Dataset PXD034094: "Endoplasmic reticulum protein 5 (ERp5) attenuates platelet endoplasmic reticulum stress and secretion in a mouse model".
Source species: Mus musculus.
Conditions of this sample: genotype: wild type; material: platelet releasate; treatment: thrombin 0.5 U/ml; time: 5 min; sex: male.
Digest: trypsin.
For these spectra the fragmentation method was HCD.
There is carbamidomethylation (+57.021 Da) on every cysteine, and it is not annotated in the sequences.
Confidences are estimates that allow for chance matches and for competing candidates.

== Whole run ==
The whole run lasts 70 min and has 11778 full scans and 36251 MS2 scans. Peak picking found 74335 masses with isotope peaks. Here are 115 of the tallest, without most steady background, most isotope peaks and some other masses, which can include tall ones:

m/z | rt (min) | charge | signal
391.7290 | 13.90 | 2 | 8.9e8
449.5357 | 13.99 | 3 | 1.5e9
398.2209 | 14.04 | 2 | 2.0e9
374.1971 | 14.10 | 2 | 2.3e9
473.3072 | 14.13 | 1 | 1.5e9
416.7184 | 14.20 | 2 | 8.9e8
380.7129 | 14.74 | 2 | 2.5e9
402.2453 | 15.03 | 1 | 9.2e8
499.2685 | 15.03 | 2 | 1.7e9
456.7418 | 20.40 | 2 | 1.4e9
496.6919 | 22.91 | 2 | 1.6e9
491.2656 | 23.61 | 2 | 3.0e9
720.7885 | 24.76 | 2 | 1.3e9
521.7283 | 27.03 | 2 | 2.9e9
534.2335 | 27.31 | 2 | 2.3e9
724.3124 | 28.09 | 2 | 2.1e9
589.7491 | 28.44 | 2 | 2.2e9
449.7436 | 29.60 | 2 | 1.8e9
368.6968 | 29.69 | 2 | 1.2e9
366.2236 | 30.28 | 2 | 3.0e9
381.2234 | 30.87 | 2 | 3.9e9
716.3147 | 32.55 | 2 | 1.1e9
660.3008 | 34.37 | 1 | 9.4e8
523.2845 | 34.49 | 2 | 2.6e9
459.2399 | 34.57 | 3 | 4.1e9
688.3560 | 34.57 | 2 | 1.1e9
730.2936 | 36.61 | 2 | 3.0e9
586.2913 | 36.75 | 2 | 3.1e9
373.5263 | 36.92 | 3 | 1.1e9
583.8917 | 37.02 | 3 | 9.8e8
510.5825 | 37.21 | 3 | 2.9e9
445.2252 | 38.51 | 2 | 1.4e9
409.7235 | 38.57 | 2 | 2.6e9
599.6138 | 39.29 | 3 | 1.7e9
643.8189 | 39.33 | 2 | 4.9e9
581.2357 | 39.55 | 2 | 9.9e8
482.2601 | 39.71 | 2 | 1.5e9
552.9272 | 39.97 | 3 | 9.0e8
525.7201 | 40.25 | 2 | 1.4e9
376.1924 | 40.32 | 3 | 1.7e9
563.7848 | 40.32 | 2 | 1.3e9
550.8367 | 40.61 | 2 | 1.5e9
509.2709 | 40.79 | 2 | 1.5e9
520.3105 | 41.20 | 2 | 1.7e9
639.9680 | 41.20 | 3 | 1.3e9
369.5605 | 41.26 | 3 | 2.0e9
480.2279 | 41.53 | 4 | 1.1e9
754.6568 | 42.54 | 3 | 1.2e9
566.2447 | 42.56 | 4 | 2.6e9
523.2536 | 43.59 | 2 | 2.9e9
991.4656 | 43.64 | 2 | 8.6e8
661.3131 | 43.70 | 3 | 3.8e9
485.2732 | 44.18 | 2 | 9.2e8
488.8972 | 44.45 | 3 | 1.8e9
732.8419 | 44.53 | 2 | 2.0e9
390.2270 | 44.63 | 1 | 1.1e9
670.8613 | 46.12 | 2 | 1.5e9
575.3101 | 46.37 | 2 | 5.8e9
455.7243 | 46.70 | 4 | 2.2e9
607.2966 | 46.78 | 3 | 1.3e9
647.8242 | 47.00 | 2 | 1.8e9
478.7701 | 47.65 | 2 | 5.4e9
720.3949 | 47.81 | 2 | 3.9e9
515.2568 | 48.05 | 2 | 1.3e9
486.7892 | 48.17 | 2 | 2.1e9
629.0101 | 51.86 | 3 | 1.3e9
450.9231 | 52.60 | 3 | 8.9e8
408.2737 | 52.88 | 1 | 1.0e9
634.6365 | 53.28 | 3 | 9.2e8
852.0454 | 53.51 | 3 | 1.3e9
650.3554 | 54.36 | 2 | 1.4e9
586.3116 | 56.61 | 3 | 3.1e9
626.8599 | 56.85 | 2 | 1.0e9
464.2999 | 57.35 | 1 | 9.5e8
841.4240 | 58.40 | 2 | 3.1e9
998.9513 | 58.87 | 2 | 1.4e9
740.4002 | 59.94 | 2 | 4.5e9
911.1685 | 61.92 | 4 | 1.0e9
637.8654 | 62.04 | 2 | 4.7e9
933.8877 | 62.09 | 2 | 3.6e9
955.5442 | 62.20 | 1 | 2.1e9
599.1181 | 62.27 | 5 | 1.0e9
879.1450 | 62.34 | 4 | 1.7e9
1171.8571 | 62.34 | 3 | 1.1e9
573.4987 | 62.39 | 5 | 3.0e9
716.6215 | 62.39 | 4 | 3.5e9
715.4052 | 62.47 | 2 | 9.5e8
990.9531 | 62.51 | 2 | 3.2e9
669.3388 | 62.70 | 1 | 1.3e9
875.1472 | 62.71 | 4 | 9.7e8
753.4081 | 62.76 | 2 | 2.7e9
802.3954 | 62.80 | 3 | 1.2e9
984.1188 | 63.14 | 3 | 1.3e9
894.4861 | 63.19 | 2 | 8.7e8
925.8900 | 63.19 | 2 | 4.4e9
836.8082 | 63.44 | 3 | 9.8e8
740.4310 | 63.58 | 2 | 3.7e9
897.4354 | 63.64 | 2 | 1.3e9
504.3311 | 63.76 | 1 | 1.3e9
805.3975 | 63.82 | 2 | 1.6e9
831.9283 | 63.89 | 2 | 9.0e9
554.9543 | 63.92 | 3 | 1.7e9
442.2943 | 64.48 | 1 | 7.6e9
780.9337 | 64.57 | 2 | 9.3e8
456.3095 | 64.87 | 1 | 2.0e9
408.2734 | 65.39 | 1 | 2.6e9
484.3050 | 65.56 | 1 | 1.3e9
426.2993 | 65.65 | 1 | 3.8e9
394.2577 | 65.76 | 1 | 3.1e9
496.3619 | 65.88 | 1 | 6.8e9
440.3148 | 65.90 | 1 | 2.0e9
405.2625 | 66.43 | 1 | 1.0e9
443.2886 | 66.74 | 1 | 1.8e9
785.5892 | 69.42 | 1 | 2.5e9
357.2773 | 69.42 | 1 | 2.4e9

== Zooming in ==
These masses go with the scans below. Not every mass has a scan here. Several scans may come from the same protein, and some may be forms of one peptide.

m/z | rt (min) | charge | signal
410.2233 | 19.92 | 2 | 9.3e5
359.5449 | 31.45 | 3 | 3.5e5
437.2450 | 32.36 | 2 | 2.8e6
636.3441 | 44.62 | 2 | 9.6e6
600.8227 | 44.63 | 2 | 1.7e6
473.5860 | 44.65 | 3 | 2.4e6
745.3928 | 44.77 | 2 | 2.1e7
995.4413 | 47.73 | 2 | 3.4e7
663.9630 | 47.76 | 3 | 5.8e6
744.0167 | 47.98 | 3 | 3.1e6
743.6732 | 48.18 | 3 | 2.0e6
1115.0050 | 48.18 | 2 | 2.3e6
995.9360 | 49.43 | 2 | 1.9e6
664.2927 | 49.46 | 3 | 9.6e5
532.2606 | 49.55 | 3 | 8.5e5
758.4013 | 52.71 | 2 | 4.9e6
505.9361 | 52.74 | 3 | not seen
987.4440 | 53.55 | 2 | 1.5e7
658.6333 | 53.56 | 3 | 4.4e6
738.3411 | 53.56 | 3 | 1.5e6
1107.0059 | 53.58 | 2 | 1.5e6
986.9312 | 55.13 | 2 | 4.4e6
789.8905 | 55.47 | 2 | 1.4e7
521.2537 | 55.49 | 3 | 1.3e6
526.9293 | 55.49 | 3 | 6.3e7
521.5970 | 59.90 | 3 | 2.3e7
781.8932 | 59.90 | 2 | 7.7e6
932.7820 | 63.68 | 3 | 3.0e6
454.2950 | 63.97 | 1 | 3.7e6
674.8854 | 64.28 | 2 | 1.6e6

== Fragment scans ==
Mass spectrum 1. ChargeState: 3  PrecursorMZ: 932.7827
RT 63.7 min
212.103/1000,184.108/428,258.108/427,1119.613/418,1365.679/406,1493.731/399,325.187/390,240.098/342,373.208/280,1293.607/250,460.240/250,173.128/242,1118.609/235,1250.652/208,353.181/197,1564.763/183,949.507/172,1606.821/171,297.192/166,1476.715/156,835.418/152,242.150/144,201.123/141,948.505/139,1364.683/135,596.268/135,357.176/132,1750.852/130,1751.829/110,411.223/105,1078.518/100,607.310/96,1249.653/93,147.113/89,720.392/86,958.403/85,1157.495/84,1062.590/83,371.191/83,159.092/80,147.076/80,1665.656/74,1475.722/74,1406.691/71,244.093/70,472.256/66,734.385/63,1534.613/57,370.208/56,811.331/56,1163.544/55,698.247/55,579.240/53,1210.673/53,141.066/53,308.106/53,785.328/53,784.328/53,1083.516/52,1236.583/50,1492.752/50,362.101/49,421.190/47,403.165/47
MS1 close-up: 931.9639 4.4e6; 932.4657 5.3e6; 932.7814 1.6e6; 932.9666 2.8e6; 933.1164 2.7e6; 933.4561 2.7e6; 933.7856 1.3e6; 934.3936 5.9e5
Assigned peaks:
y_1 +K: 147.113
y_3 +YT: 411.223
y_6 +SHV: 734.385
y_9 +SQE: 1078.518
y_11 +SQ: 1293.607
y_12 +I: 1406.691
y_13 +S: 1493.731
y_14 +A: 1564.763
y_15 +W: 1750.852
y_21++: 1236.583
b_1 +[Delta:H(2)C(2)]-N: 141.066
b_2 +A: 212.103
b_3 +L: 325.187
b_4 +F: 472.256
y_13-H2O: 1475.722
a_2: 184.108
a_3: 297.192
internal CLE: 403.165
internal LFC: 421.190
imm. W: 159.092
Match: [Delta:H(2)C(2)]-NALFCLETAWASISQSQESHVYTK (confidence 85%)

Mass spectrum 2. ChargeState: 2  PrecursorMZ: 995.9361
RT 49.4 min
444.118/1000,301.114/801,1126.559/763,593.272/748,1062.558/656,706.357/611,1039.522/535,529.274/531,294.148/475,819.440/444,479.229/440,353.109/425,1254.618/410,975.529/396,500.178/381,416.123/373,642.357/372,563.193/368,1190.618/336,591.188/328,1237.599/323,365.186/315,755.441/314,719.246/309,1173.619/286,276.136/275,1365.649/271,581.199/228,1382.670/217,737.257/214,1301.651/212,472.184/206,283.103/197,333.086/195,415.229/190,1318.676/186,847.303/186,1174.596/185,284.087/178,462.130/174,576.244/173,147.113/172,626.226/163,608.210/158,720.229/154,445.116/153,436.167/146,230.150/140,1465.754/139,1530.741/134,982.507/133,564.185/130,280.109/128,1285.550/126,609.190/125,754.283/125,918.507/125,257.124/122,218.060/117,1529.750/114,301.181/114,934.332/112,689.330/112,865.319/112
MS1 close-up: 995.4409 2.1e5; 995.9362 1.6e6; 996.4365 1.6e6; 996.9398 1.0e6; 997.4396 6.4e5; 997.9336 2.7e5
Assigned peaks:
y_1 +K: 147.113
y_2 +M[Oxidation]: 294.148
y_3 +A: 365.186
y_4 +N: 479.229
y_5 +N: 593.272
y_6 +L: 706.357
y_7 +L: 819.440
y_8 +Y: 982.507
y_9 +G: 1039.522
y_10 +S: 1126.559
y_11 +Q: 1254.618
y_12 +Q: 1382.670
y_13 +F: 1529.750
b_4: 462.130
b_6 +FQ: 737.257
b_7 +Q: 865.319
y_2-CH4SO: 230.150
y_2-H2O: 276.136
y_4-CH4SO: 415.229
y_5-CH4SO: 529.274
y_5-NH3: 576.244
y_6-CH4SO: 642.357
y_6-NH3: 689.330
y_7-CH4SO: 755.441
y_8-CH4SO: 918.507
y_9-CH4SO: 975.529
y_10-CH4SO: 1062.558
y_11-CH4SO: 1190.618
y_11-NH3: 1237.599
y_12-CH4SO: 1318.676
y_12-NH3: 1365.649
y_13-CH4SO: 1465.754
b_3-H2O: 284.087
b_4-H2O: 444.118
b_5-H2O: 591.188
b_6-H2O: 719.246
b_6-NH3: 720.229
b_7-H2O: 847.303
b_8-H2O: 934.332
internal GC: 218.060
internal QQ: 257.124
internal N[Deamidated]GC: 333.086
internal CFQ: 436.167
y_13 isotope: 1530.741
Match: EN[Deamidated]GCFQQSGYLLNNAM[Oxidation]K (confidence 95%)

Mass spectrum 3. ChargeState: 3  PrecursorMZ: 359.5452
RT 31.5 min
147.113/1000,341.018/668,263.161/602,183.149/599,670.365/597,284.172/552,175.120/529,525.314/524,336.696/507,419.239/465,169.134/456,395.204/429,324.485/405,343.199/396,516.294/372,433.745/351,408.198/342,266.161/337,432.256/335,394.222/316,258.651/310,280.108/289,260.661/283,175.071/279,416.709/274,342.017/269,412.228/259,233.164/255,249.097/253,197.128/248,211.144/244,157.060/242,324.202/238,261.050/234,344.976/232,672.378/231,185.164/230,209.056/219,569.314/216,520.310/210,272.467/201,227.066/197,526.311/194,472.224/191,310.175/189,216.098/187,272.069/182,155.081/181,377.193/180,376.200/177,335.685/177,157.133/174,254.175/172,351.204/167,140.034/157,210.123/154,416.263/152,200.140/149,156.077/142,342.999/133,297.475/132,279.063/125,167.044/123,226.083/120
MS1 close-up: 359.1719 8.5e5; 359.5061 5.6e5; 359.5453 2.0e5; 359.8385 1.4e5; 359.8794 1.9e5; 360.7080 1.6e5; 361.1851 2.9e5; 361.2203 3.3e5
Assigned peaks:
y_1 +R: 175.120
y_4 +SAV: 432.256
y_5 +H: 569.314
y_6 +T: 670.365
y_6++: 335.685
y_8++ +PV: 433.745
b_2 +PL: 211.144
a_2: 183.149
Match: PLPVTHSAVR (confidence 99%)

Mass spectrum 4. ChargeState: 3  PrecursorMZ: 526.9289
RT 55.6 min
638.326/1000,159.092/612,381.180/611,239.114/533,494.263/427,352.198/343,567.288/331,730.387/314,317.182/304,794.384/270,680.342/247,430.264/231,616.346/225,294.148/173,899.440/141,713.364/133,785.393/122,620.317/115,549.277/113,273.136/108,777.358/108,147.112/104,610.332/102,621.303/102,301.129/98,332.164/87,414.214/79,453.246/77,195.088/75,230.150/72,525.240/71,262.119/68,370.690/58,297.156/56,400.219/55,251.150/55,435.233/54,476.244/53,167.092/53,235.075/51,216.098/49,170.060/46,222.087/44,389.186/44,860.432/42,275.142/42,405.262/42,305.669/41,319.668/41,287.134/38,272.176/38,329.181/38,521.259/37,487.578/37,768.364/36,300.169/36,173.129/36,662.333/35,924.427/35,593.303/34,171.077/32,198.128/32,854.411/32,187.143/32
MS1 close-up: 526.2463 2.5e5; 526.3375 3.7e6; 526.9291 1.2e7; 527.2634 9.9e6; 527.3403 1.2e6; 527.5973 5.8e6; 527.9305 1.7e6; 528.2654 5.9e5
Assigned peaks:
y_1 +K: 147.112
y_2 +M[Oxidation]: 294.148
y_3 +S: 381.180
y_4 +L: 494.263
y_5 +W: 680.342
y_6 +N: 794.384
b_2 +TH: 239.114
b_3 +I: 352.198
b_4 +T: 453.246
b_5 +N: 567.288
b_6 +A: 638.326
b_6++: 319.668
b_7 +F: 785.393
b_8 +N: 899.440
y_2-CH4SO: 230.150
y_3-CH4SO: 317.182
y_4-CH4SO: 430.264
y_5-CH4SO: 616.346
y_5-H2O: 662.333
y_5-NH3++: 332.164
y_6-CH4SO: 730.387
y_6-NH3: 777.358
y_6-NH3++: 389.186
y_7-NH3: 924.427
b_4-H2O: 435.233
b_5-H2O: 549.277
b_5-H2O++: 275.142
b_6-H2O: 620.317
b_6-NH3: 621.303
b_7-NH3: 768.364
a_6: 610.332
p-NH3+++: 521.259
internal TN: 216.098
internal SM[Oxidation]: 235.075
internal HI: 251.150
internal FN: 262.119
internal WL-CO: 272.176
internal NW-CO: 273.136
internal TNA: 287.134
internal WL: 300.169
internal NW: 301.129
internal ITN: 329.181
internal ITNA: 400.219
internal NWL: 414.214
imm. W: 159.092
Match: THITNAFNWLSM[Oxidation]K (confidence 99%)

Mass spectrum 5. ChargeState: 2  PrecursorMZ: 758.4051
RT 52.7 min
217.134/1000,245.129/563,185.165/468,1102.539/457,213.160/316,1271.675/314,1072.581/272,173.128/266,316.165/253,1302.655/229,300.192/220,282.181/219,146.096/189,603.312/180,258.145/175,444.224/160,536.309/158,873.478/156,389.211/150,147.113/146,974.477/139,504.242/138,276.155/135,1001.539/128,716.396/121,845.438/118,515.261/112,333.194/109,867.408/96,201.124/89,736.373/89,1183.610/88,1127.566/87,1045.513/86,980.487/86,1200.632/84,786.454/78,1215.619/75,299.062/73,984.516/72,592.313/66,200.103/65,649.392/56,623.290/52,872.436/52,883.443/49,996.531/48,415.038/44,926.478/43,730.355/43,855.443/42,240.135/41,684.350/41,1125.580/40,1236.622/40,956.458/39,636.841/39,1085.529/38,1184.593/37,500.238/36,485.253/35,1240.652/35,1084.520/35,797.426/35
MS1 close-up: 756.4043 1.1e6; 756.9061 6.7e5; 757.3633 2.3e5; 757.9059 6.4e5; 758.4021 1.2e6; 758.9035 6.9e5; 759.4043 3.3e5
Assigned peaks:
y_1 +K: 147.113
y_2 +E: 276.155
y_4 +FI: 536.309
y_5 +I: 649.392
y_6 +H: 786.454
y_7 +S: 873.478
y_8 +Q: 1001.539
y_9 +A: 1072.581
y_10 +Q: 1200.632
y_11 +A: 1271.675
b_2 +[Delta:H(2)C(2)]-AF: 245.129
b_3 +A: 316.165
b_4 +Q: 444.224
b_5 +A: 515.261
b_7 +QS: 730.355
b_8 +H: 867.408
b_9 +I: 980.487
b_10 +F: 1127.566
b_11 +I: 1240.652
y_2-H2O: 258.145
y_8-NH3: 984.516
y_10-NH3: 1183.610
y_10-NH3++: 592.313
a_2: 217.134
internal AQ: 200.103
internal SHIF: 485.253
Match: [Delta:H(2)C(2)]-AFAQAQSHIFIEK (confidence 85%)

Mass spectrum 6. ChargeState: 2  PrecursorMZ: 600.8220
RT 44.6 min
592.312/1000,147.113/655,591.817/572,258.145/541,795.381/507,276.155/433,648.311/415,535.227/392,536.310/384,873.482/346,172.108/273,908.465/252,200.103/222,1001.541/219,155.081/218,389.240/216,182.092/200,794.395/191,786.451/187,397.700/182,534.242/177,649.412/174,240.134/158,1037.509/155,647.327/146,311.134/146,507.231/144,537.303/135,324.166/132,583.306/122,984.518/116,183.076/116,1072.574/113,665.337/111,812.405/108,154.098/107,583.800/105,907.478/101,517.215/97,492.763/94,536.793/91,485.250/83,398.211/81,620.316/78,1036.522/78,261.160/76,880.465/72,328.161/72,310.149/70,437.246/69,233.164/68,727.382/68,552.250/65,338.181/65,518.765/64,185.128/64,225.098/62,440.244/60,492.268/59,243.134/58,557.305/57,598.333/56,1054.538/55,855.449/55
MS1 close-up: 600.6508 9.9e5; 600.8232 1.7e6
Against scan 5, the neutral mass is about 315.17 Da lighter. The peaks in common include that scan's y_1, y_2, y_4, y_6, y_7, y_8 and y_9. Moved by the same mass: scan 5's b_8 to 552.250 (b_5 here), b_10 to 812.405 (b_7 here).
Assigned peaks:
y_1 +K: 147.113
y_2 +E: 276.155
y_3 +I: 389.240
y_4 +F: 536.310
y_6 +HI: 786.451
y_7 +S: 873.482
y_7++: 437.246
y_8 +Q: 1001.541
y_9 +A: 1072.574
y_9++: 536.793
b_2 +QA: 200.103
b_3 +Q: 328.161
b_5 +SH: 552.250
b_6 +I: 665.337
b_7 +F: 812.405
b_9 +IE: 1054.538
y_2-H2O: 258.145
y_8-NH3: 984.518
y_8-H2O++: 492.268
y_8-NH3++: 492.763
b_2-H2O: 182.092
b_2-NH3: 183.076
b_3-H2O: 310.149
b_3-NH3: 311.134
b_5-H2O: 534.242
b_5-NH3: 535.227
b_6-H2O: 647.327
b_6-NH3: 648.311
b_6-H2O++: 324.166
b_7-H2O: 794.395
b_7-NH3: 795.381
b_7-H2O++: 397.700
b_8-H2O: 907.478
b_8-NH3: 908.465
b_9-H2O: 1036.522
b_9-NH3: 1037.509
b_9-H2O++: 518.765
a_2: 172.108
p-H2O++: 591.817
p-NH3++: 592.312
internal SH: 225.098
internal IF-CO: 233.164
internal IE: 243.134
internal IF: 261.160
internal SHI: 338.181
internal SHIF: 485.250
Match: QAQSHIFIEK (confidence 99%)

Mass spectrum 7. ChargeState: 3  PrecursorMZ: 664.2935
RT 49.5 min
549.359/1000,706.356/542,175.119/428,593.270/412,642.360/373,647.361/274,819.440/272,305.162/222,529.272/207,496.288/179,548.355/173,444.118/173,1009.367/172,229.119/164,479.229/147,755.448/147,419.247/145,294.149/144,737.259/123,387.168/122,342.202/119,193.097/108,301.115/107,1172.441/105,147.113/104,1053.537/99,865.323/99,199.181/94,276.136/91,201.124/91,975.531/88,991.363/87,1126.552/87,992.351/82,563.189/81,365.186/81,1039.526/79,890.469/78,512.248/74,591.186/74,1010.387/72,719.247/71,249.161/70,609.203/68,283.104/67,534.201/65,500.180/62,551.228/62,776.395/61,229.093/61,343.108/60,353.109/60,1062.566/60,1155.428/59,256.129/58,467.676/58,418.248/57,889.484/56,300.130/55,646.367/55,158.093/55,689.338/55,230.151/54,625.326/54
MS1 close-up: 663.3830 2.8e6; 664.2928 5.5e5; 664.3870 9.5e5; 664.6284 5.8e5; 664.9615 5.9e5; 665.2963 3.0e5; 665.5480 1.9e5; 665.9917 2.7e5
The same neutral mass as scan 2, at another charge and at about the same time. Recurring here: that scan's y_2, y_3, y_4, y_5, y_6, y_7, y_9 and y_10.
Assigned peaks:
y_1 +K: 147.113
y_2 +M[Oxidation]: 294.149
y_3 +A: 365.186
y_4 +N: 479.229
y_5 +N: 593.270
y_6 +L: 706.356
y_7 +L: 819.440
y_9 +GY: 1039.526
y_10 +S: 1126.552
b_5: 609.203
b_6 +Q: 737.259
b_7 +Q: 865.323
b_9 +SG: 1009.367
b_10 +Y: 1172.441
y_2-CH4SO: 230.151
y_2-H2O: 276.136
y_5-CH4SO: 529.272
y_6-CH4SO: 642.360
y_6-NH3: 689.338
y_7-CH4SO: 755.448
y_9-CH4SO: 975.531
y_10-CH4SO: 1062.566
b_4-H2O: 444.118
b_5-H2O: 591.186
b_6-H2O: 719.247
b_9-H2O: 991.363
b_9-NH3: 992.351
internal NNA: 300.130
Match: EN[Deamidated]GCFQQSGYLLNNAM[Oxidation]K (confidence 95%)

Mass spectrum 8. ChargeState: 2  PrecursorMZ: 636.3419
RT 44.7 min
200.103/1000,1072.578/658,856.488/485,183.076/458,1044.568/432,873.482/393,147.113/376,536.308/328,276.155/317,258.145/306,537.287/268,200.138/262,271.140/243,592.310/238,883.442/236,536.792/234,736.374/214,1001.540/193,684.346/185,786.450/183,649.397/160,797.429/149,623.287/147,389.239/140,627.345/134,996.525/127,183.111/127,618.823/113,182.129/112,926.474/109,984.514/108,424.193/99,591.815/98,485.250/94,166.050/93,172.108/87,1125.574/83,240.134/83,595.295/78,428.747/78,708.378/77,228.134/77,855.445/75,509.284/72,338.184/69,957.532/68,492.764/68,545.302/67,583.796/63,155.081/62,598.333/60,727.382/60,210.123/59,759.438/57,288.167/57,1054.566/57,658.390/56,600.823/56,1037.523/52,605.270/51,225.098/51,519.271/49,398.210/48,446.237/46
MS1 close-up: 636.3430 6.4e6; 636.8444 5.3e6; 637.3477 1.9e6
Compared with scan 6, the neutral mass is about 71.04 Da heavier. The two peak together, so the shorter may have broken off the longer in the ion source. Shared peaks include scan 6's y_2, y_3, y_4, y_6, y_7, y_8, y_9 and y_9++. Shifted by that mass: that scan's b_2 to 271.140 (b_3 here), b_5 to 623.287 (b_6 here), b_6 to 736.374 (b_7 here), b_7 to 883.442 (b_8 here), b_9 to 1125.574 (b_10 here).
Assigned peaks:
y_1 +K: 147.113
y_2 +E: 276.155
y_3 +I: 389.239
y_4 +F: 536.308
y_5 +I: 649.397
y_6 +H: 786.450
y_7 +S: 873.482
y_8 +Q: 1001.540
y_9 +A: 1072.578
y_9++: 536.792
y_10++ +Q: 600.823
b_2 +AQ: 200.103
b_3 +A: 271.140
b_6 +QSH: 623.287
b_7 +I: 736.374
b_8 +F: 883.442
b_9 +I: 996.525
b_10 +E: 1125.574
y_2-H2O: 258.145
y_8-NH3: 984.514
y_8-NH3++: 492.764
y_9-H2O: 1054.566
y_10-H2O++: 591.815
y_10-NH3++: 592.310
b_2-NH3: 183.076
a_2: 172.108
a_6: 595.295
a_7: 708.378
a_8: 855.445
internal SH: 225.098
internal SHI: 338.184
internal AQSH: 424.193
internal SHIF: 485.250
Match: AQAQSHIFIEK (confidence 99%)

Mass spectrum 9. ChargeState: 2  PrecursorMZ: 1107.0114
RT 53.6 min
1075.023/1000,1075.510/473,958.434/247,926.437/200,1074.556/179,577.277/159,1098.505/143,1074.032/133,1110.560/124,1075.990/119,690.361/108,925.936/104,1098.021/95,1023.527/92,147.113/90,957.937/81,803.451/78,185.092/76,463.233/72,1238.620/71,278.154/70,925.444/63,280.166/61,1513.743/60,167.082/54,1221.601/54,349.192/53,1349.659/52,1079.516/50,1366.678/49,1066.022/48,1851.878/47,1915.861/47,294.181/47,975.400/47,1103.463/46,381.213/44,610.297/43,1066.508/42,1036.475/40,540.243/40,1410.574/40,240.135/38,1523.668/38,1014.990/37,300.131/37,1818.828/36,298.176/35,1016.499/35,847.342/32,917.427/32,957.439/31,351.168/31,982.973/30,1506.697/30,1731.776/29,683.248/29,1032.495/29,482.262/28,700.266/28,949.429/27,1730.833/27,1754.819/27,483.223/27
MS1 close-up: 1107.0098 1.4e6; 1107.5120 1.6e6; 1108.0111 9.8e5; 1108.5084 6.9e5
Assigned peaks:
y_1 +K: 147.113
y_2 +M: 278.154
y_3 +A: 349.192
y_4 +N: 463.233
y_5 +N: 577.277
y_6 +L: 690.361
y_7 +L: 803.451
y_9 +GY: 1023.527
y_10 +S: 1110.560
y_11 +Q: 1238.620
y_12 +Q: 1366.678
y_13 +F: 1513.743
b_2 +[Gln->pyro-Glu]-QK: 240.135
b_4 +EN: 483.223
b_5 +G: 540.243
b_6 +C: 700.266
b_7 +F: 847.342
b_8 +Q: 975.400
b_9 +Q: 1103.463
b_12 +SGY: 1410.574
b_13 +L: 1523.668
y_11-NH3: 1221.601
y_12-NH3: 1349.659
b_3-H2O: 351.168
b_6-NH3: 683.248
p-H2O++: 1098.021
p-NH3++: 1098.505
internal NNA: 300.131
Match: [Gln->pyro-Glu]-QKENGCFQQSGYLLNNAMK (confidence 99%)

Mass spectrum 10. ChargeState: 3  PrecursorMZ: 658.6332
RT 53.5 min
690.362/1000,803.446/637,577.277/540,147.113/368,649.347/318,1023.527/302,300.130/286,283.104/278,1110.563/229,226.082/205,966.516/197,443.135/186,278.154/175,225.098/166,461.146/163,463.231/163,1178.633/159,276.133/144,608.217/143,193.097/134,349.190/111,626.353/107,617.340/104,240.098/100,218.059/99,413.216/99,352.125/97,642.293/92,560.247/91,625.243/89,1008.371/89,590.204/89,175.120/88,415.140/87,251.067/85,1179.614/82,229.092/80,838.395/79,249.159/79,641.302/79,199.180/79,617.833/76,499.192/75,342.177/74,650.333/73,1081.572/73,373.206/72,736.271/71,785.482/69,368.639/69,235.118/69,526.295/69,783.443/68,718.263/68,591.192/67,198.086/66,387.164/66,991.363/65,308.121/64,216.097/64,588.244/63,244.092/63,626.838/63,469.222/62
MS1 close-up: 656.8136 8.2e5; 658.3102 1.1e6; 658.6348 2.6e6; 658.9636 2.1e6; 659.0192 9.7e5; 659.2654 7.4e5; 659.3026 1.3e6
Relative to scan 9, this peptide measures about 239.13 Da lighter. Shared peaks include scan 9's y_2, y_3, y_4, y_5, y_6, y_7, y_9 and y_10. Shifted by that mass: scan 9's b_4 to 244.092 (b_2 here), b_6 to 461.146 (b_4 here), b_7 to 608.217 (b_5 here), b_8 to 736.271 (b_6 here).
Assigned peaks:
y_1 +K: 147.113
y_2 +M: 278.154
y_3 +A: 349.190
y_4 +N: 463.231
y_5 +N: 577.277
y_6 +L: 690.362
y_7 +L: 803.446
y_8 +Y: 966.516
y_9 +G: 1023.527
y_10 +S: 1110.563
b_2 +EN: 244.092
b_4 +GC: 461.146
b_5 +F: 608.217
b_6 +Q: 736.271
y_5-NH3: 560.247
b_2-H2O: 226.082
b_3-H2O: 283.104
b_4-H2O: 443.135
b_5-H2O: 590.204
b_5-NH3: 591.192
b_6-H2O: 718.263
b_9-NH3: 991.363
a_2: 216.097
internal GC: 218.059
internal NN: 229.092
internal FQ: 276.133
internal NNA: 300.130
internal LNN: 342.177
internal LNNA: 413.216
Match: ENGCFQQSGYLLNNAMK (confidence 99%)

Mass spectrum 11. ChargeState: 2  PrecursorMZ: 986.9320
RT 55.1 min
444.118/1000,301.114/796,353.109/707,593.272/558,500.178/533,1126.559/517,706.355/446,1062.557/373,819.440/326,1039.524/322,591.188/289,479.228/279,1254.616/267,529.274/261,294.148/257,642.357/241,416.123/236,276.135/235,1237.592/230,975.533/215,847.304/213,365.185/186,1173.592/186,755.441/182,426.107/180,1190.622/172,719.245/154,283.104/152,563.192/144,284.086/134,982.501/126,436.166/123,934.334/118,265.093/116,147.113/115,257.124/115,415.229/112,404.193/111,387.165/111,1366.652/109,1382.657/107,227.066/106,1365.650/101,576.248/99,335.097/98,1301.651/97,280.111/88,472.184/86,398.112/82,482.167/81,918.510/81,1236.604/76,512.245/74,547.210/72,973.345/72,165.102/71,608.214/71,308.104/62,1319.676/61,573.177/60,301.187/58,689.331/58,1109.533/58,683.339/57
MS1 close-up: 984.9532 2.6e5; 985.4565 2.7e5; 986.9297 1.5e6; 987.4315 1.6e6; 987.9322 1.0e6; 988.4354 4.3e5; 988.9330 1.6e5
Assigned peaks: none
Match: unknown

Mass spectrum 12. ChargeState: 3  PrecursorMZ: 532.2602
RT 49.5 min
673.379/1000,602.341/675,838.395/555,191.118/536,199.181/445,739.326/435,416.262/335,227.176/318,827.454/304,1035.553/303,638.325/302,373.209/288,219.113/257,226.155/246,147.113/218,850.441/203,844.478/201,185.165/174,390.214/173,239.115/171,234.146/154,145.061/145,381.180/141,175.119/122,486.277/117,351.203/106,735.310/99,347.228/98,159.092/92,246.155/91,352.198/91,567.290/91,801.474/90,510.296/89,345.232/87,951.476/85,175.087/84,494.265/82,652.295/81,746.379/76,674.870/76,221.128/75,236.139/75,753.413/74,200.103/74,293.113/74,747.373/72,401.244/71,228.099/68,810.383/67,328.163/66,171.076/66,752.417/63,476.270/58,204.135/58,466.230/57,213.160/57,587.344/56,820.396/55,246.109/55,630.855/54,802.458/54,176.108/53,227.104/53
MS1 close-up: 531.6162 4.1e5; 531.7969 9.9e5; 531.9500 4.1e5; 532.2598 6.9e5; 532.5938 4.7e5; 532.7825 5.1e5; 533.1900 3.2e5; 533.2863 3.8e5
Assigned peaks:
y_1 +K: 147.113
y_3 +SM[Oxidation]: 381.180
y_4 +L: 494.265
y_6 +NW[Oxidation]: 810.383
y_12++: 747.373
b_2 +TH: 239.115
b_3 +I: 352.198
b_5 +TN: 567.290
b_6 +A: 638.325
y_6-CH4SO: 746.379
imm. W: 159.092
Match: THITNAFNW[Oxidation]LSM[Oxidation]K (confidence 40%)

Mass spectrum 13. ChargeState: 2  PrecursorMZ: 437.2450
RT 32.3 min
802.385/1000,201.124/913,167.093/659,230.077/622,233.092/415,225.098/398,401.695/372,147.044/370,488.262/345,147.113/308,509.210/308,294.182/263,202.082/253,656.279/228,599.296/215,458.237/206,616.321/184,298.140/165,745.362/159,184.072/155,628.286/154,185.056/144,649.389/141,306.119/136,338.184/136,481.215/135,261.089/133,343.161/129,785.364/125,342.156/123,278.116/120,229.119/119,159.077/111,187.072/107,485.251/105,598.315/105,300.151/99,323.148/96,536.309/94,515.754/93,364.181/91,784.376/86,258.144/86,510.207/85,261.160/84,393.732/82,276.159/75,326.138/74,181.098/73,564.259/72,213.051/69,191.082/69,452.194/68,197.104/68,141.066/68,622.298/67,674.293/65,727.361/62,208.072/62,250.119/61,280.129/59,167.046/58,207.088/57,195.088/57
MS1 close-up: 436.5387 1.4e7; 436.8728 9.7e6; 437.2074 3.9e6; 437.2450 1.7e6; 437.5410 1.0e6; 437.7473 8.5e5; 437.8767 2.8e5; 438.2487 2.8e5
Compared with scan 6, this peptide measures about 327.15 Da lighter. Shared peaks include that scan's y_1, y_2 and y_4. Shifted by that mass: scan 6's b_5 to 225.098 (b_2 here), b_6 to 338.184 (b_3 here), b_7 to 485.251 (b_4 here).
Assigned peaks:
y_1 +K: 147.113
y_2 +E: 276.159
y_4 +FI: 536.309
y_5 +I: 649.389
y_6++ +H: 393.732
b_2 +SH: 225.098
b_3 +I: 338.184
b_4 +F: 485.251
y_2-H2O: 258.144
b_2-H2O: 207.088
a_2: 197.104
Match: SHIFIEK (confidence 85%)

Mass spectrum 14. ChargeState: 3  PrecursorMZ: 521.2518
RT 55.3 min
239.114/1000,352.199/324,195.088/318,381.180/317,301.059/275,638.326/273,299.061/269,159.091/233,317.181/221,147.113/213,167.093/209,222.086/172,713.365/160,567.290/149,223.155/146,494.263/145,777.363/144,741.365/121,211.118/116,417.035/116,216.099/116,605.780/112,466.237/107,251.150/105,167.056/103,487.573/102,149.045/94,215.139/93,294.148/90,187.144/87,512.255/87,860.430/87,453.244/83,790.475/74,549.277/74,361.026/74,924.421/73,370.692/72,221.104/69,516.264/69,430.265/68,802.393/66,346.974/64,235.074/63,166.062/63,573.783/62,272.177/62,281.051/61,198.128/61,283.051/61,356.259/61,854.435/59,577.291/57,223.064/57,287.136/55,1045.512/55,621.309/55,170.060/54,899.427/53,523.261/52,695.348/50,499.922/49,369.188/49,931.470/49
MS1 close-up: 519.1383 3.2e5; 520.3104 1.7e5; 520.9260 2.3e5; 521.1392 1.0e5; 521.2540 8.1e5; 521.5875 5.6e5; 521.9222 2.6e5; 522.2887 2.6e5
Compared with scan 4, this peptide measures about 17.03 Da lighter. Recurring here: that scan's b_3, b_4, b_5, b_6, y_1, y_2, y_3 and y_4. Moved by the same mass: that scan's y_6 to 777.363.
Assigned peaks:
y_1 +K: 147.113
y_2 +M[Oxidation]: 294.148
y_3 +S: 381.180
y_4 +L: 494.263
y_6 +N[Ammonia-loss]W: 777.363
y_7 +F: 924.421
y_10++ +TNA: 605.780
y_12+++ +HI: 487.573
b_2 +TH: 239.114
b_3 +I: 352.199
b_4 +T: 453.244
b_5 +N: 567.290
b_6 +A: 638.326
y_3-CH4SO: 317.181
y_4-CH4SO: 430.265
y_6-CH4SO: 713.365
y_7-CH4SO: 860.430
y_8-CH4SO: 931.470
y_9-CH4SO: 1045.512
y_10-CH4SO++: 573.783
b_2-H2O: 221.104
b_5-H2O: 549.277
a_2: 211.118
p-CH4SO+++: 499.922
internal IT-CO: 187.144
internal IT: 215.139
internal TN: 216.099
internal HI-CO: 223.155
internal SM[Oxidation]: 235.074
internal HI: 251.150
internal TNA: 287.136
imm. W: 159.091
Match: THITNAFN[Ammonia-loss]WLSM[Oxidation]K (confidence 65%)

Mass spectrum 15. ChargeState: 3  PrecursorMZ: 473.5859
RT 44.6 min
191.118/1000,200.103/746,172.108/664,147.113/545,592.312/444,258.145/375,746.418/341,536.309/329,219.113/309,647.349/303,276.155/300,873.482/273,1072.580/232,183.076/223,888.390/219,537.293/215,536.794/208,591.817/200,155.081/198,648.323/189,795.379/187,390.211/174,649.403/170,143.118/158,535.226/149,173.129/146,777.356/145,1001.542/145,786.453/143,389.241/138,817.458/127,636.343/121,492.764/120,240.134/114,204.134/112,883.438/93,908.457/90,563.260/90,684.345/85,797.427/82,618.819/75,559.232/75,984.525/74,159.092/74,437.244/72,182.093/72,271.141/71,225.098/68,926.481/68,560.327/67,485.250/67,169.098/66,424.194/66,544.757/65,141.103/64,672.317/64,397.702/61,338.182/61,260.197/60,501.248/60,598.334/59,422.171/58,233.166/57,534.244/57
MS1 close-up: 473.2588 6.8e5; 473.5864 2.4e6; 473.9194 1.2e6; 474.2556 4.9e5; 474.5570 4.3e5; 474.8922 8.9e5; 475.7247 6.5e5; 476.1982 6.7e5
Compared with scan 8, the neutral mass is about 147.07 Da heavier. The two peak together, so the shorter may have broken off the longer in the ion source. Recurring here: scan 8's y_2, y_3, y_4, y_6, y_7, y_8, y_9 and y_9++. Moved by the same mass: scan 8's b_7 to 883.438 (b_8 here).
Assigned peaks:
y_1 +K: 147.113
y_2 +E: 276.155
y_3 +I: 389.241
y_4 +F: 536.309
y_6 +HI: 786.453
y_7 +S: 873.482
y_7++: 437.244
y_8 +Q: 1001.542
y_9 +A: 1072.580
y_9++: 536.794
y_11++ +AQ: 636.343
b_2 +FA: 219.113
b_8: 883.438
y_2-H2O: 258.145
y_8-NH3: 984.525
y_8-NH3++: 492.764
y_10-H2O++: 591.817
y_10-NH3++: 592.312
a_2: 191.118
internal AQ-CO: 172.108
internal AQ: 200.103
internal SH: 225.098
internal AQA: 271.141
internal SHI: 338.182
internal AQSH: 424.194
internal SHIF: 485.250
y_9++ isotope: 537.293
Match: FAQAQSHIFIEK (confidence 99%)

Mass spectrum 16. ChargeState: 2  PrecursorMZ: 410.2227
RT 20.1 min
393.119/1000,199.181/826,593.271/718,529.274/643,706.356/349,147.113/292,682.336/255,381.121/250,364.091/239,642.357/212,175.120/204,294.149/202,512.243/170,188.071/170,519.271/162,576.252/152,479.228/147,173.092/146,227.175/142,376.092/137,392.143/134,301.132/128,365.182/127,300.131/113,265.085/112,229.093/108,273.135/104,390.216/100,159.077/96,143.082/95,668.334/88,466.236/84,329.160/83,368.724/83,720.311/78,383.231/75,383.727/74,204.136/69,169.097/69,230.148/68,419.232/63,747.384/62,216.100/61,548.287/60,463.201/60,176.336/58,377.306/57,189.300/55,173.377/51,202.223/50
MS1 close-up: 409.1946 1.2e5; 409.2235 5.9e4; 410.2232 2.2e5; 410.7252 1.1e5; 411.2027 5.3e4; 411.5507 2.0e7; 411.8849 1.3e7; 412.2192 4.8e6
Compared with scan 2, this peptide measures about 1171.43 Da lighter. The peaks in common include that scan's y_1, y_2, y_3, y_4, y_5 and y_6.
Assigned peaks:
y_1 +K: 147.113
y_2 +M[Oxidation]: 294.149
y_3 +A: 365.182
y_4 +N: 479.228
y_5 +N: 593.271
y_6 +L: 706.356
b_2 +LL: 227.175
y_2-CH4SO: 230.148
y_5-CH4SO: 529.274
y_6-CH4SO: 642.357
a_2: 199.181
internal NNA: 300.131
Match: LLNNAM[Oxidation]K (confidence 99%)

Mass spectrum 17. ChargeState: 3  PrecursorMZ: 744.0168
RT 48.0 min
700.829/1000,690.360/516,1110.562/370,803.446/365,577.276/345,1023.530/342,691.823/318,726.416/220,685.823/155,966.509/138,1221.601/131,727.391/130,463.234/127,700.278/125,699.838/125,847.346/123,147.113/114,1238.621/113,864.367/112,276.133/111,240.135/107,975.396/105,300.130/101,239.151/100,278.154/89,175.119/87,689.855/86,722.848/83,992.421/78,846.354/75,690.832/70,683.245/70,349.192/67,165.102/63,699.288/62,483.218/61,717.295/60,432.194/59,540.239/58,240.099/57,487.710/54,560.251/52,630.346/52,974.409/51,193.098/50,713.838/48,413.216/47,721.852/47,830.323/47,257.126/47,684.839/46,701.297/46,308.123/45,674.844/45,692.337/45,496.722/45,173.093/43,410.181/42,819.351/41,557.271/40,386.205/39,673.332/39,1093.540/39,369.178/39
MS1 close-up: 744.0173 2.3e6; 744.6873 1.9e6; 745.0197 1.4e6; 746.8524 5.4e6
Compared with scan 9, the neutral mass is about 17.02 Da heavier. The peaks in common include scan 9's y_3, y_4, y_5, y_6, y_7, y_9, y_10 and y_11. Shifted by that mass: that scan's b_5 to 557.271, b_6 to 717.295, b_7 to 864.367, b_8 to 992.421.
Assigned peaks:
y_1 +K: 147.113
y_2 +M: 278.154
y_3 +A: 349.192
y_4 +N: 463.234
y_5 +N: 577.276
y_6 +L: 690.360
y_7 +L: 803.446
y_8 +Y: 966.509
y_9 +G: 1023.530
y_10 +S: 1110.562
y_11 +Q: 1238.621
b_3 +QKE: 386.205
b_5 +NG: 557.271
b_6 +C: 717.295
b_7 +F: 864.367
b_8 +Q: 992.421
b_8++: 496.722
y_5-NH3: 560.251
y_6-NH3: 673.332
y_10-NH3: 1093.540
y_11-NH3: 1221.601
y_12-H2O++: 674.844
b_2-H2O: 239.151
b_2-NH3: 240.135
b_3-NH3: 369.178
b_4-NH3: 483.218
b_5-NH3: 540.239
b_6-H2O: 699.288
b_6-NH3: 700.278
b_7-H2O: 846.354
b_7-NH3: 847.346
b_8-H2O: 974.409
b_8-NH3: 975.396
b_8-H2O++: 487.710
internal QQ: 257.126
internal FQ: 276.133
internal NNA: 300.130
internal SGY: 308.123
internal LNNA: 413.216
Match: QKENGCFQQSGYLLNNAMK (confidence 99%)

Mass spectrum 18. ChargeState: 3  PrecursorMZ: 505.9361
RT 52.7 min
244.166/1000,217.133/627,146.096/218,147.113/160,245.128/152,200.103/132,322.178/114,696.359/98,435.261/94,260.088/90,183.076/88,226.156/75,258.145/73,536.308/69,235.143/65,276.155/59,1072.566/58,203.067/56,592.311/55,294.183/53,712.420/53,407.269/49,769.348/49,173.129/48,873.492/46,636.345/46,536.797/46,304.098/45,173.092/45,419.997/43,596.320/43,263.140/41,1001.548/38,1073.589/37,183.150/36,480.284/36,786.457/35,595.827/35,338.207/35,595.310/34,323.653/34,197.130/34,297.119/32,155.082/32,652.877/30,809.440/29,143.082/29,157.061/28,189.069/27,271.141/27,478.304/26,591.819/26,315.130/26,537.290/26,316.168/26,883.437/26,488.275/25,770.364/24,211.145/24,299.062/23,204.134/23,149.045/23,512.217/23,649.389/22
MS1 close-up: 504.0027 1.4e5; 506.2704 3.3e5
Same neutral mass as scan 5, in a different charge state and at about the same time. Recurring here: that scan's y_1, y_2, y_4, y_5, y_6, y_7, y_8 and y_9.
Assigned peaks:
y_1 +K: 147.113
y_2 +E: 276.155
y_4 +FI: 536.308
y_5 +I: 649.389
y_6 +H: 786.457
y_7 +S: 873.492
y_8 +Q: 1001.548
y_9 +A: 1072.566
y_9++: 536.797
y_11++ +AQ: 636.345
b_2 +[Delta:H(2)C(2)]-AF: 245.128
b_3 +A: 316.168
y_2-H2O: 258.145
y_10-H2O++: 591.819
y_10-NH3++: 592.311
a_2: 217.133
internal AQA: 271.141
Match: [Delta:H(2)C(2)]-AFAQAQSHIFIEK (confidence 85%)

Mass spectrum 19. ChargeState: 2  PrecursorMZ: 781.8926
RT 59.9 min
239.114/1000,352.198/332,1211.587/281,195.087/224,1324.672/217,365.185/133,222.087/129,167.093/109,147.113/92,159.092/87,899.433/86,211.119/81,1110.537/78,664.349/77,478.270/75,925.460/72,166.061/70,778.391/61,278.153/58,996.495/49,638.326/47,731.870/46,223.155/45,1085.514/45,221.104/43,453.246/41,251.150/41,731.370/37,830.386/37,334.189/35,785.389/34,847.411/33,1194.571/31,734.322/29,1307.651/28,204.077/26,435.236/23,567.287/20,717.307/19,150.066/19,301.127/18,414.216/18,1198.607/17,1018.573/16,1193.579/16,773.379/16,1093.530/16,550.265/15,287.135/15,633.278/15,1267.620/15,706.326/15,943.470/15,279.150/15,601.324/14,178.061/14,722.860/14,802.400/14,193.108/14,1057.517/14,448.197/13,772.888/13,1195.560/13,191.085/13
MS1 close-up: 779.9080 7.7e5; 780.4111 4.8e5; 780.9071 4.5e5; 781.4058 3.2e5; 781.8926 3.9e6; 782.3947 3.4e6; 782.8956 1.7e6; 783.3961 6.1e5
Against scan 4, this peptide measures about 15.99 Da lighter. Recurring here: scan 4's b_2, b_3, b_4, b_5, b_6, b_7, b_8 and y_1. Moved by the same mass: that scan's y_2 to 278.153, y_3 to 365.185, y_4 to 478.270, y_5 to 664.349, y_6 to 778.391.
Assigned peaks:
y_1 +K: 147.113
y_2 +M: 278.153
y_3 +S: 365.185
y_4 +L: 478.270
y_5 +W: 664.349
y_6 +N: 778.391
y_7 +F: 925.460
y_8 +A: 996.495
y_9 +N: 1110.537
y_10 +T: 1211.587
y_11 +I: 1324.672
y_12++ +H: 731.370
b_2 +TH: 239.114
b_3 +I: 352.198
b_4 +T: 453.246
b_5 +N: 567.287
b_6 +A: 638.326
b_7 +F: 785.389
b_8 +N: 899.433
b_9 +W: 1085.514
b_10 +L: 1198.607
y_10-H2O: 1193.579
y_10-NH3: 1194.571
y_11-NH3: 1307.651
y_12-NH3++: 722.860
b_2-H2O: 221.104
b_3-H2O: 334.189
b_4-H2O: 435.236
b_5-NH3: 550.265
b_11-H2O: 1267.620
a_2: 211.119
a_9: 1057.517
p-H2O++: 772.888
p-NH3++: 773.379
internal HI-CO: 223.155
internal HI: 251.150
internal TNA: 287.135
internal NW: 301.127
internal NWL: 414.216
internal FNW: 448.197
imm. W: 159.092
y_12++ isotope: 731.870
Match: THITNAFNWLSMK (confidence 99%)

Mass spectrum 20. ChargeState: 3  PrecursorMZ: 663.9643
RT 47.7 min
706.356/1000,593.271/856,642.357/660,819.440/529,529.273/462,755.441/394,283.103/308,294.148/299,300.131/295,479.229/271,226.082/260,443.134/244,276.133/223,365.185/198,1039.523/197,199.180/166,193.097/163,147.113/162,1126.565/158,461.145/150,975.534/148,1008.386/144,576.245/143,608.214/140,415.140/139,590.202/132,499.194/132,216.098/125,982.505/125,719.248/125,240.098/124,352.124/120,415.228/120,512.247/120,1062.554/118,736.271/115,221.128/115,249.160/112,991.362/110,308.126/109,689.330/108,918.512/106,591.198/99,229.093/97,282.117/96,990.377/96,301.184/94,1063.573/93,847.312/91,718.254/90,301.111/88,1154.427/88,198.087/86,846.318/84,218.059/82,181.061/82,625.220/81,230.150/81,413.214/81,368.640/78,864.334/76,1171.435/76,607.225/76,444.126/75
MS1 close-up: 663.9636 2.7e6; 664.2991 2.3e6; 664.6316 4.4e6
Against scan 2, this peptide measures about 0.99 Da lighter. The peaks in common include that scan's y_3, y_4, y_5, y_6, y_7, y_8, y_9 and y_10. Moved by the same mass: that scan's b_4 to 461.145, b_6 to 736.271, b_7 to 864.334.
Assigned peaks:
y_1 +K: 147.113
y_2 +M[Oxidation]: 294.148
y_3 +A: 365.185
y_4 +N: 479.229
y_5 +N: 593.271
y_6 +L: 706.356
y_7 +L: 819.440
y_8 +Y: 982.505
y_9 +G: 1039.523
y_10 +S: 1126.565
b_3 +ENG: 301.111
b_4 +C: 461.145
b_5 +F: 608.214
b_6 +Q: 736.271
b_7 +Q: 864.334
b_9 +SG: 1008.386
y_2-CH4SO: 230.150
y_4-CH4SO: 415.228
y_5-CH4SO: 529.273
y_5-NH3: 576.245
y_6-CH4SO: 642.357
y_6-NH3: 689.330
y_7-CH4SO: 755.441
y_10-CH4SO: 1062.554
b_2-H2O: 226.082
b_3-H2O: 283.103
b_4-H2O: 443.134
b_5-H2O: 590.202
b_6-NH3: 719.248
b_7-H2O: 846.318
b_7-NH3: 847.312
b_9-H2O: 990.377
b_9-NH3: 991.362
b_10-NH3: 1154.427
a_2: 216.098
internal GC: 218.059
internal NN: 229.093
internal FQ: 276.133
internal NNA: 300.131
internal SGY: 308.126
internal LNNA: 413.214
Match: ENGCFQQSGYLLNNAM[Oxidation]K (confidence 99%)

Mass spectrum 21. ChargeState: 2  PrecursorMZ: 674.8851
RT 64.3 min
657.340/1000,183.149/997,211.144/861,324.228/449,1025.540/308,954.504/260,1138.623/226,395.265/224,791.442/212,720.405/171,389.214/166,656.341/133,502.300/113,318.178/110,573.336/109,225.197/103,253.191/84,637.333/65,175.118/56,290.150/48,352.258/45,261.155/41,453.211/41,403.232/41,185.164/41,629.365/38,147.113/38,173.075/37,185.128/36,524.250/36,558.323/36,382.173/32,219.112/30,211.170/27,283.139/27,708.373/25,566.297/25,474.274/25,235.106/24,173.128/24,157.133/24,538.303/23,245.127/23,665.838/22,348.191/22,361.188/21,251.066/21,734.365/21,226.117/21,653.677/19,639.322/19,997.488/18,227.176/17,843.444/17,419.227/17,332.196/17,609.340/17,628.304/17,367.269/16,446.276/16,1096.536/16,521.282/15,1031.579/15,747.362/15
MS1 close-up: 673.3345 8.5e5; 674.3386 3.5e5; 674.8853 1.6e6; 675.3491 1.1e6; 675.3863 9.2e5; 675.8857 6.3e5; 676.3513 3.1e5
Assigned peaks:
y_1 +K: 147.113
y_2 +N: 261.155
y_3 +G: 318.178
y_4 +A: 389.214
y_5 +L: 502.300
y_6 +A: 573.336
y_7 +F: 720.405
y_8 +A: 791.442
y_9 +Y: 954.504
y_10 +A: 1025.540
y_11 +L: 1138.623
b_2 +[Delta:H(2)C(2)]-AL: 211.144
b_3 +L: 324.228
b_4 +A: 395.265
b_5 +Y: 558.323
b_6 +A: 629.365
a_2: 183.149
a_4: 367.269
internal LA-CO: 157.133
internal LA: 185.128
internal AF: 219.112
internal LL: 227.176
internal AY: 235.106
internal AFA: 290.150
internal FAL: 332.196
internal LAY: 348.191
internal YAF: 382.173
internal AFAL: 403.232
internal LAYA: 419.227
internal AYAF: 453.211
Match: [Delta:H(2)C(2)]-ALLAYAFALAGNK (confidence 90%)

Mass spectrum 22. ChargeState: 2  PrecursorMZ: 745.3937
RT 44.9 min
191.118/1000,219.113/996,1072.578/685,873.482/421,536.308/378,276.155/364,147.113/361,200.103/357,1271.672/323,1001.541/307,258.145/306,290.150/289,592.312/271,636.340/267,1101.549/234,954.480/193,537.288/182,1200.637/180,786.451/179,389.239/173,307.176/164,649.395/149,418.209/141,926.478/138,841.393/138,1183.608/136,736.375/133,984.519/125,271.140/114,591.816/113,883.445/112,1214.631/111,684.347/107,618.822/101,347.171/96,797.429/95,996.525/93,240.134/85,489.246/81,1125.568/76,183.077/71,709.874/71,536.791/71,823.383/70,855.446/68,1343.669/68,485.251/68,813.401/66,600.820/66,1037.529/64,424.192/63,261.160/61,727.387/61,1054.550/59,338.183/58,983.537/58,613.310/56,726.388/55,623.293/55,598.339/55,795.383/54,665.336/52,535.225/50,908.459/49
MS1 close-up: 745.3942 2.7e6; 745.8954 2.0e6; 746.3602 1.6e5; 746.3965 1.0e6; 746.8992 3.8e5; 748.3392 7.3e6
Relative to scan 18, this peptide measures about 26.01 Da lighter. The peaks in common include scan 18's y_4, y_5, y_6, y_7, y_8, y_9, y_9++ and y_11++. Shifted by that mass: scan 18's b_2 to 219.113, b_3 to 290.150.
Assigned peaks:
y_1 +K: 147.113
y_2 +E: 276.155
y_3 +I: 389.239
y_4 +F: 536.308
y_5 +I: 649.395
y_6 +H: 786.451
y_7 +S: 873.482
y_8 +Q: 1001.541
y_9 +A: 1072.578
y_9++: 536.791
y_10 +Q: 1200.637
y_10++: 600.820
y_11 +A: 1271.672
y_11++: 636.340
y_12++ +F: 709.874
b_2 +AF: 219.113
b_3 +A: 290.150
b_4 +Q: 418.209
b_5 +A: 489.246
b_8 +QSH: 841.393
b_9 +I: 954.480
b_10 +F: 1101.549
b_11 +I: 1214.631
b_12 +E: 1343.669
y_2-H2O: 258.145
y_8-H2O: 983.537
y_8-NH3: 984.519
y_10-NH3: 1183.608
y_10-H2O++: 591.816
y_10-NH3++: 592.312
b_8-H2O: 823.383
a_2: 191.118
a_8: 813.401
a_9: 926.478
internal AQ: 200.103
internal IF: 261.160
internal AQA: 271.140
internal SHI: 338.183
internal FAQ: 347.171
internal AQSH: 424.192
internal SHIF: 485.251
Match: AFAQAQSHIFIEK (confidence 99%)

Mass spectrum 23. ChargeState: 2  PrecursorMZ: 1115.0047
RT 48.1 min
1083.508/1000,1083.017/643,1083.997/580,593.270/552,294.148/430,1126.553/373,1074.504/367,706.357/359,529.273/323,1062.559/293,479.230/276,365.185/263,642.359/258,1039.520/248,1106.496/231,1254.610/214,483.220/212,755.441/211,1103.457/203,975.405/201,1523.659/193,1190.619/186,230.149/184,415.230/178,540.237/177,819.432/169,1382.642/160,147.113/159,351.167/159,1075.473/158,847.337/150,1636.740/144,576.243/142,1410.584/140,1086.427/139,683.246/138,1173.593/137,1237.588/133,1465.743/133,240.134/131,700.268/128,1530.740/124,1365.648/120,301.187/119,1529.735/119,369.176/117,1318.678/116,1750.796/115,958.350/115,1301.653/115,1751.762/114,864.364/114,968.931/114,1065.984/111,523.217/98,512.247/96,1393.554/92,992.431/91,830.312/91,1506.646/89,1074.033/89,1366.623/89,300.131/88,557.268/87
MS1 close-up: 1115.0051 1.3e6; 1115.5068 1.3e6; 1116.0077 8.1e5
Relative to scan 9, this peptide measures about 15.99 Da heavier. Shared peaks include scan 9's b_5, b_6, b_7, b_8, b_9, b_12, b_13 and y_1. Shifted by that mass: scan 9's y_2 to 294.148, y_3 to 365.185, y_4 to 479.230, y_5 to 593.270, y_6 to 706.357.
Assigned peaks:
y_1 +K: 147.113
y_2 +M[Oxidation]: 294.148
y_3 +A: 365.185
y_4 +N: 479.230
y_5 +N: 593.270
y_6 +L: 706.357
y_7 +L: 819.432
y_9 +GY: 1039.520
y_10 +S: 1126.553
y_11 +Q: 1254.610
y_13 +FQ: 1529.735
b_2 +[Gln->pyro-Glu]-QK: 240.134
b_3 +E: 369.176
b_4 +N: 483.220
b_5 +G: 540.237
b_6 +C: 700.268
b_7 +F: 847.337
b_8 +Q: 975.405
b_9 +Q: 1103.457
b_12 +SGY: 1410.584
b_13 +L: 1523.659
b_14 +L: 1636.740
b_15 +N: 1750.796
y_2-CH4SO: 230.149
y_3-CH4SO: 301.187
y_4-CH4SO: 415.230
y_5-CH4SO: 529.273
y_5-NH3: 576.243
y_6-CH4SO: 642.359
y_7-CH4SO: 755.441
y_10-CH4SO: 1062.559
y_11-CH4SO: 1190.619
y_11-NH3: 1237.588
y_12-CH4SO: 1318.678
y_12-NH3: 1365.648
y_13-CH4SO: 1465.743
b_3-H2O: 351.167
b_5-NH3: 523.217
b_6-NH3: 683.246
b_7-NH3: 830.312
b_9-NH3: 1086.427
b_12-NH3: 1393.554
b_13-NH3: 1506.646
a_5: 512.247
p-NH3++: 1106.496
internal NNA: 300.131
y_13 isotope: 1530.740
Match: [Gln->pyro-Glu]-QKENGCFQQSGYLLNNAM[Oxidation]K (confidence 99%)

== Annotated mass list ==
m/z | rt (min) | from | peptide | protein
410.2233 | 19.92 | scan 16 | LLNNAM[Oxidation]K | Pzp (or a close relative)
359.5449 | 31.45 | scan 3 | PLPVTHSAVR | Pzp
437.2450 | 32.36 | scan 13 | SHIFIEK | Pzp
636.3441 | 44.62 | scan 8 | AQAQSHIFIEK | Pzp
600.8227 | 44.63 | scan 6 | QAQSHIFIEK | Pzp
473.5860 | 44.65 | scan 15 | FAQAQSHIFIEK | Pzp
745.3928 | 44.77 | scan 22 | AFAQAQSHIFIEK | Pzp
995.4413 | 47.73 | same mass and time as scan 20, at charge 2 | ENGCFQQSGYLLNNAM[Oxidation]K | Pzp
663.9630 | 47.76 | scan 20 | ENGCFQQSGYLLNNAM[Oxidation]K | Pzp
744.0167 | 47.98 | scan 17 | QKENGCFQQSGYLLNNAMK | Pzp
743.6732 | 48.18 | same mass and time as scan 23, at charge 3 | [Gln->pyro-Glu]-QKENGCFQQSGYLLNNAM[Oxidation]K | Pzp
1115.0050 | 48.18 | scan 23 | [Gln->pyro-Glu]-QKENGCFQQSGYLLNNAM[Oxidation]K | Pzp
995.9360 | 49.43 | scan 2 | EN[Deamidated]GCFQQSGYLLNNAM[Oxidation]K | Pzp
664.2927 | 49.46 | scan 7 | EN[Deamidated]GCFQQSGYLLNNAM[Oxidation]K | Pzp
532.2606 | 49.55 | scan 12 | THITNAFNW[Oxidation]LSM[Oxidation]K (only a guess) | Pzp, if the peptide is right
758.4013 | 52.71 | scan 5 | [Delta:H(2)C(2)]-AFAQAQSHIFIEK | Pzp
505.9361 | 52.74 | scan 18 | [Delta:H(2)C(2)]-AFAQAQSHIFIEK | Pzp
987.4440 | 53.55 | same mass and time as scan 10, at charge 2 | ENGCFQQSGYLLNNAMK | Pzp
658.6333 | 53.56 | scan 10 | ENGCFQQSGYLLNNAMK | Pzp
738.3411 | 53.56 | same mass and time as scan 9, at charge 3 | [Gln->pyro-Glu]-QKENGCFQQSGYLLNNAMK | Pzp
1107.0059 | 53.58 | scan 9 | [Gln->pyro-Glu]-QKENGCFQQSGYLLNNAMK | Pzp
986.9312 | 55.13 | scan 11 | unassigned | -
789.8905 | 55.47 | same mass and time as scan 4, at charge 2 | THITNAFNWLSM[Oxidation]K | Pzp
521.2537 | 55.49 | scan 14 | THITNAFN[Ammonia-loss]WLSM[Oxidation]K (uncertain) | Pzp, if the peptide is right
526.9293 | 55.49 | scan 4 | THITNAFNWLSM[Oxidation]K | Pzp
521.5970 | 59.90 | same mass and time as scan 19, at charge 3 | THITNAFNWLSMK | Pzp
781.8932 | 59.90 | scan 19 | THITNAFNWLSMK | Pzp
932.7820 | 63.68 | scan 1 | [Delta:H(2)C(2)]-NALFCLETAWASISQSQESHVYTK | Pzp
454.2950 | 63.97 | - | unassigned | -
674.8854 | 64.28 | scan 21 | [Delta:H(2)C(2)]-ALLAYAFALAGNK | Pzp

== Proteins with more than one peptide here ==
- Scans 1, 2, 3, 4, 5, 6, 7, 8, 9, 10, 13, 15, 16, 17, 18, 19, 20, 21, 22 and 23: 12 peptides of Pregnancy zone protein (Pzp, Q61838). These scans cover residues 1061-1105 and 1126-1172 of its 1495 residues. 1 of the peptides could also come from a close relative. Scans 12 and 14 may belong here too.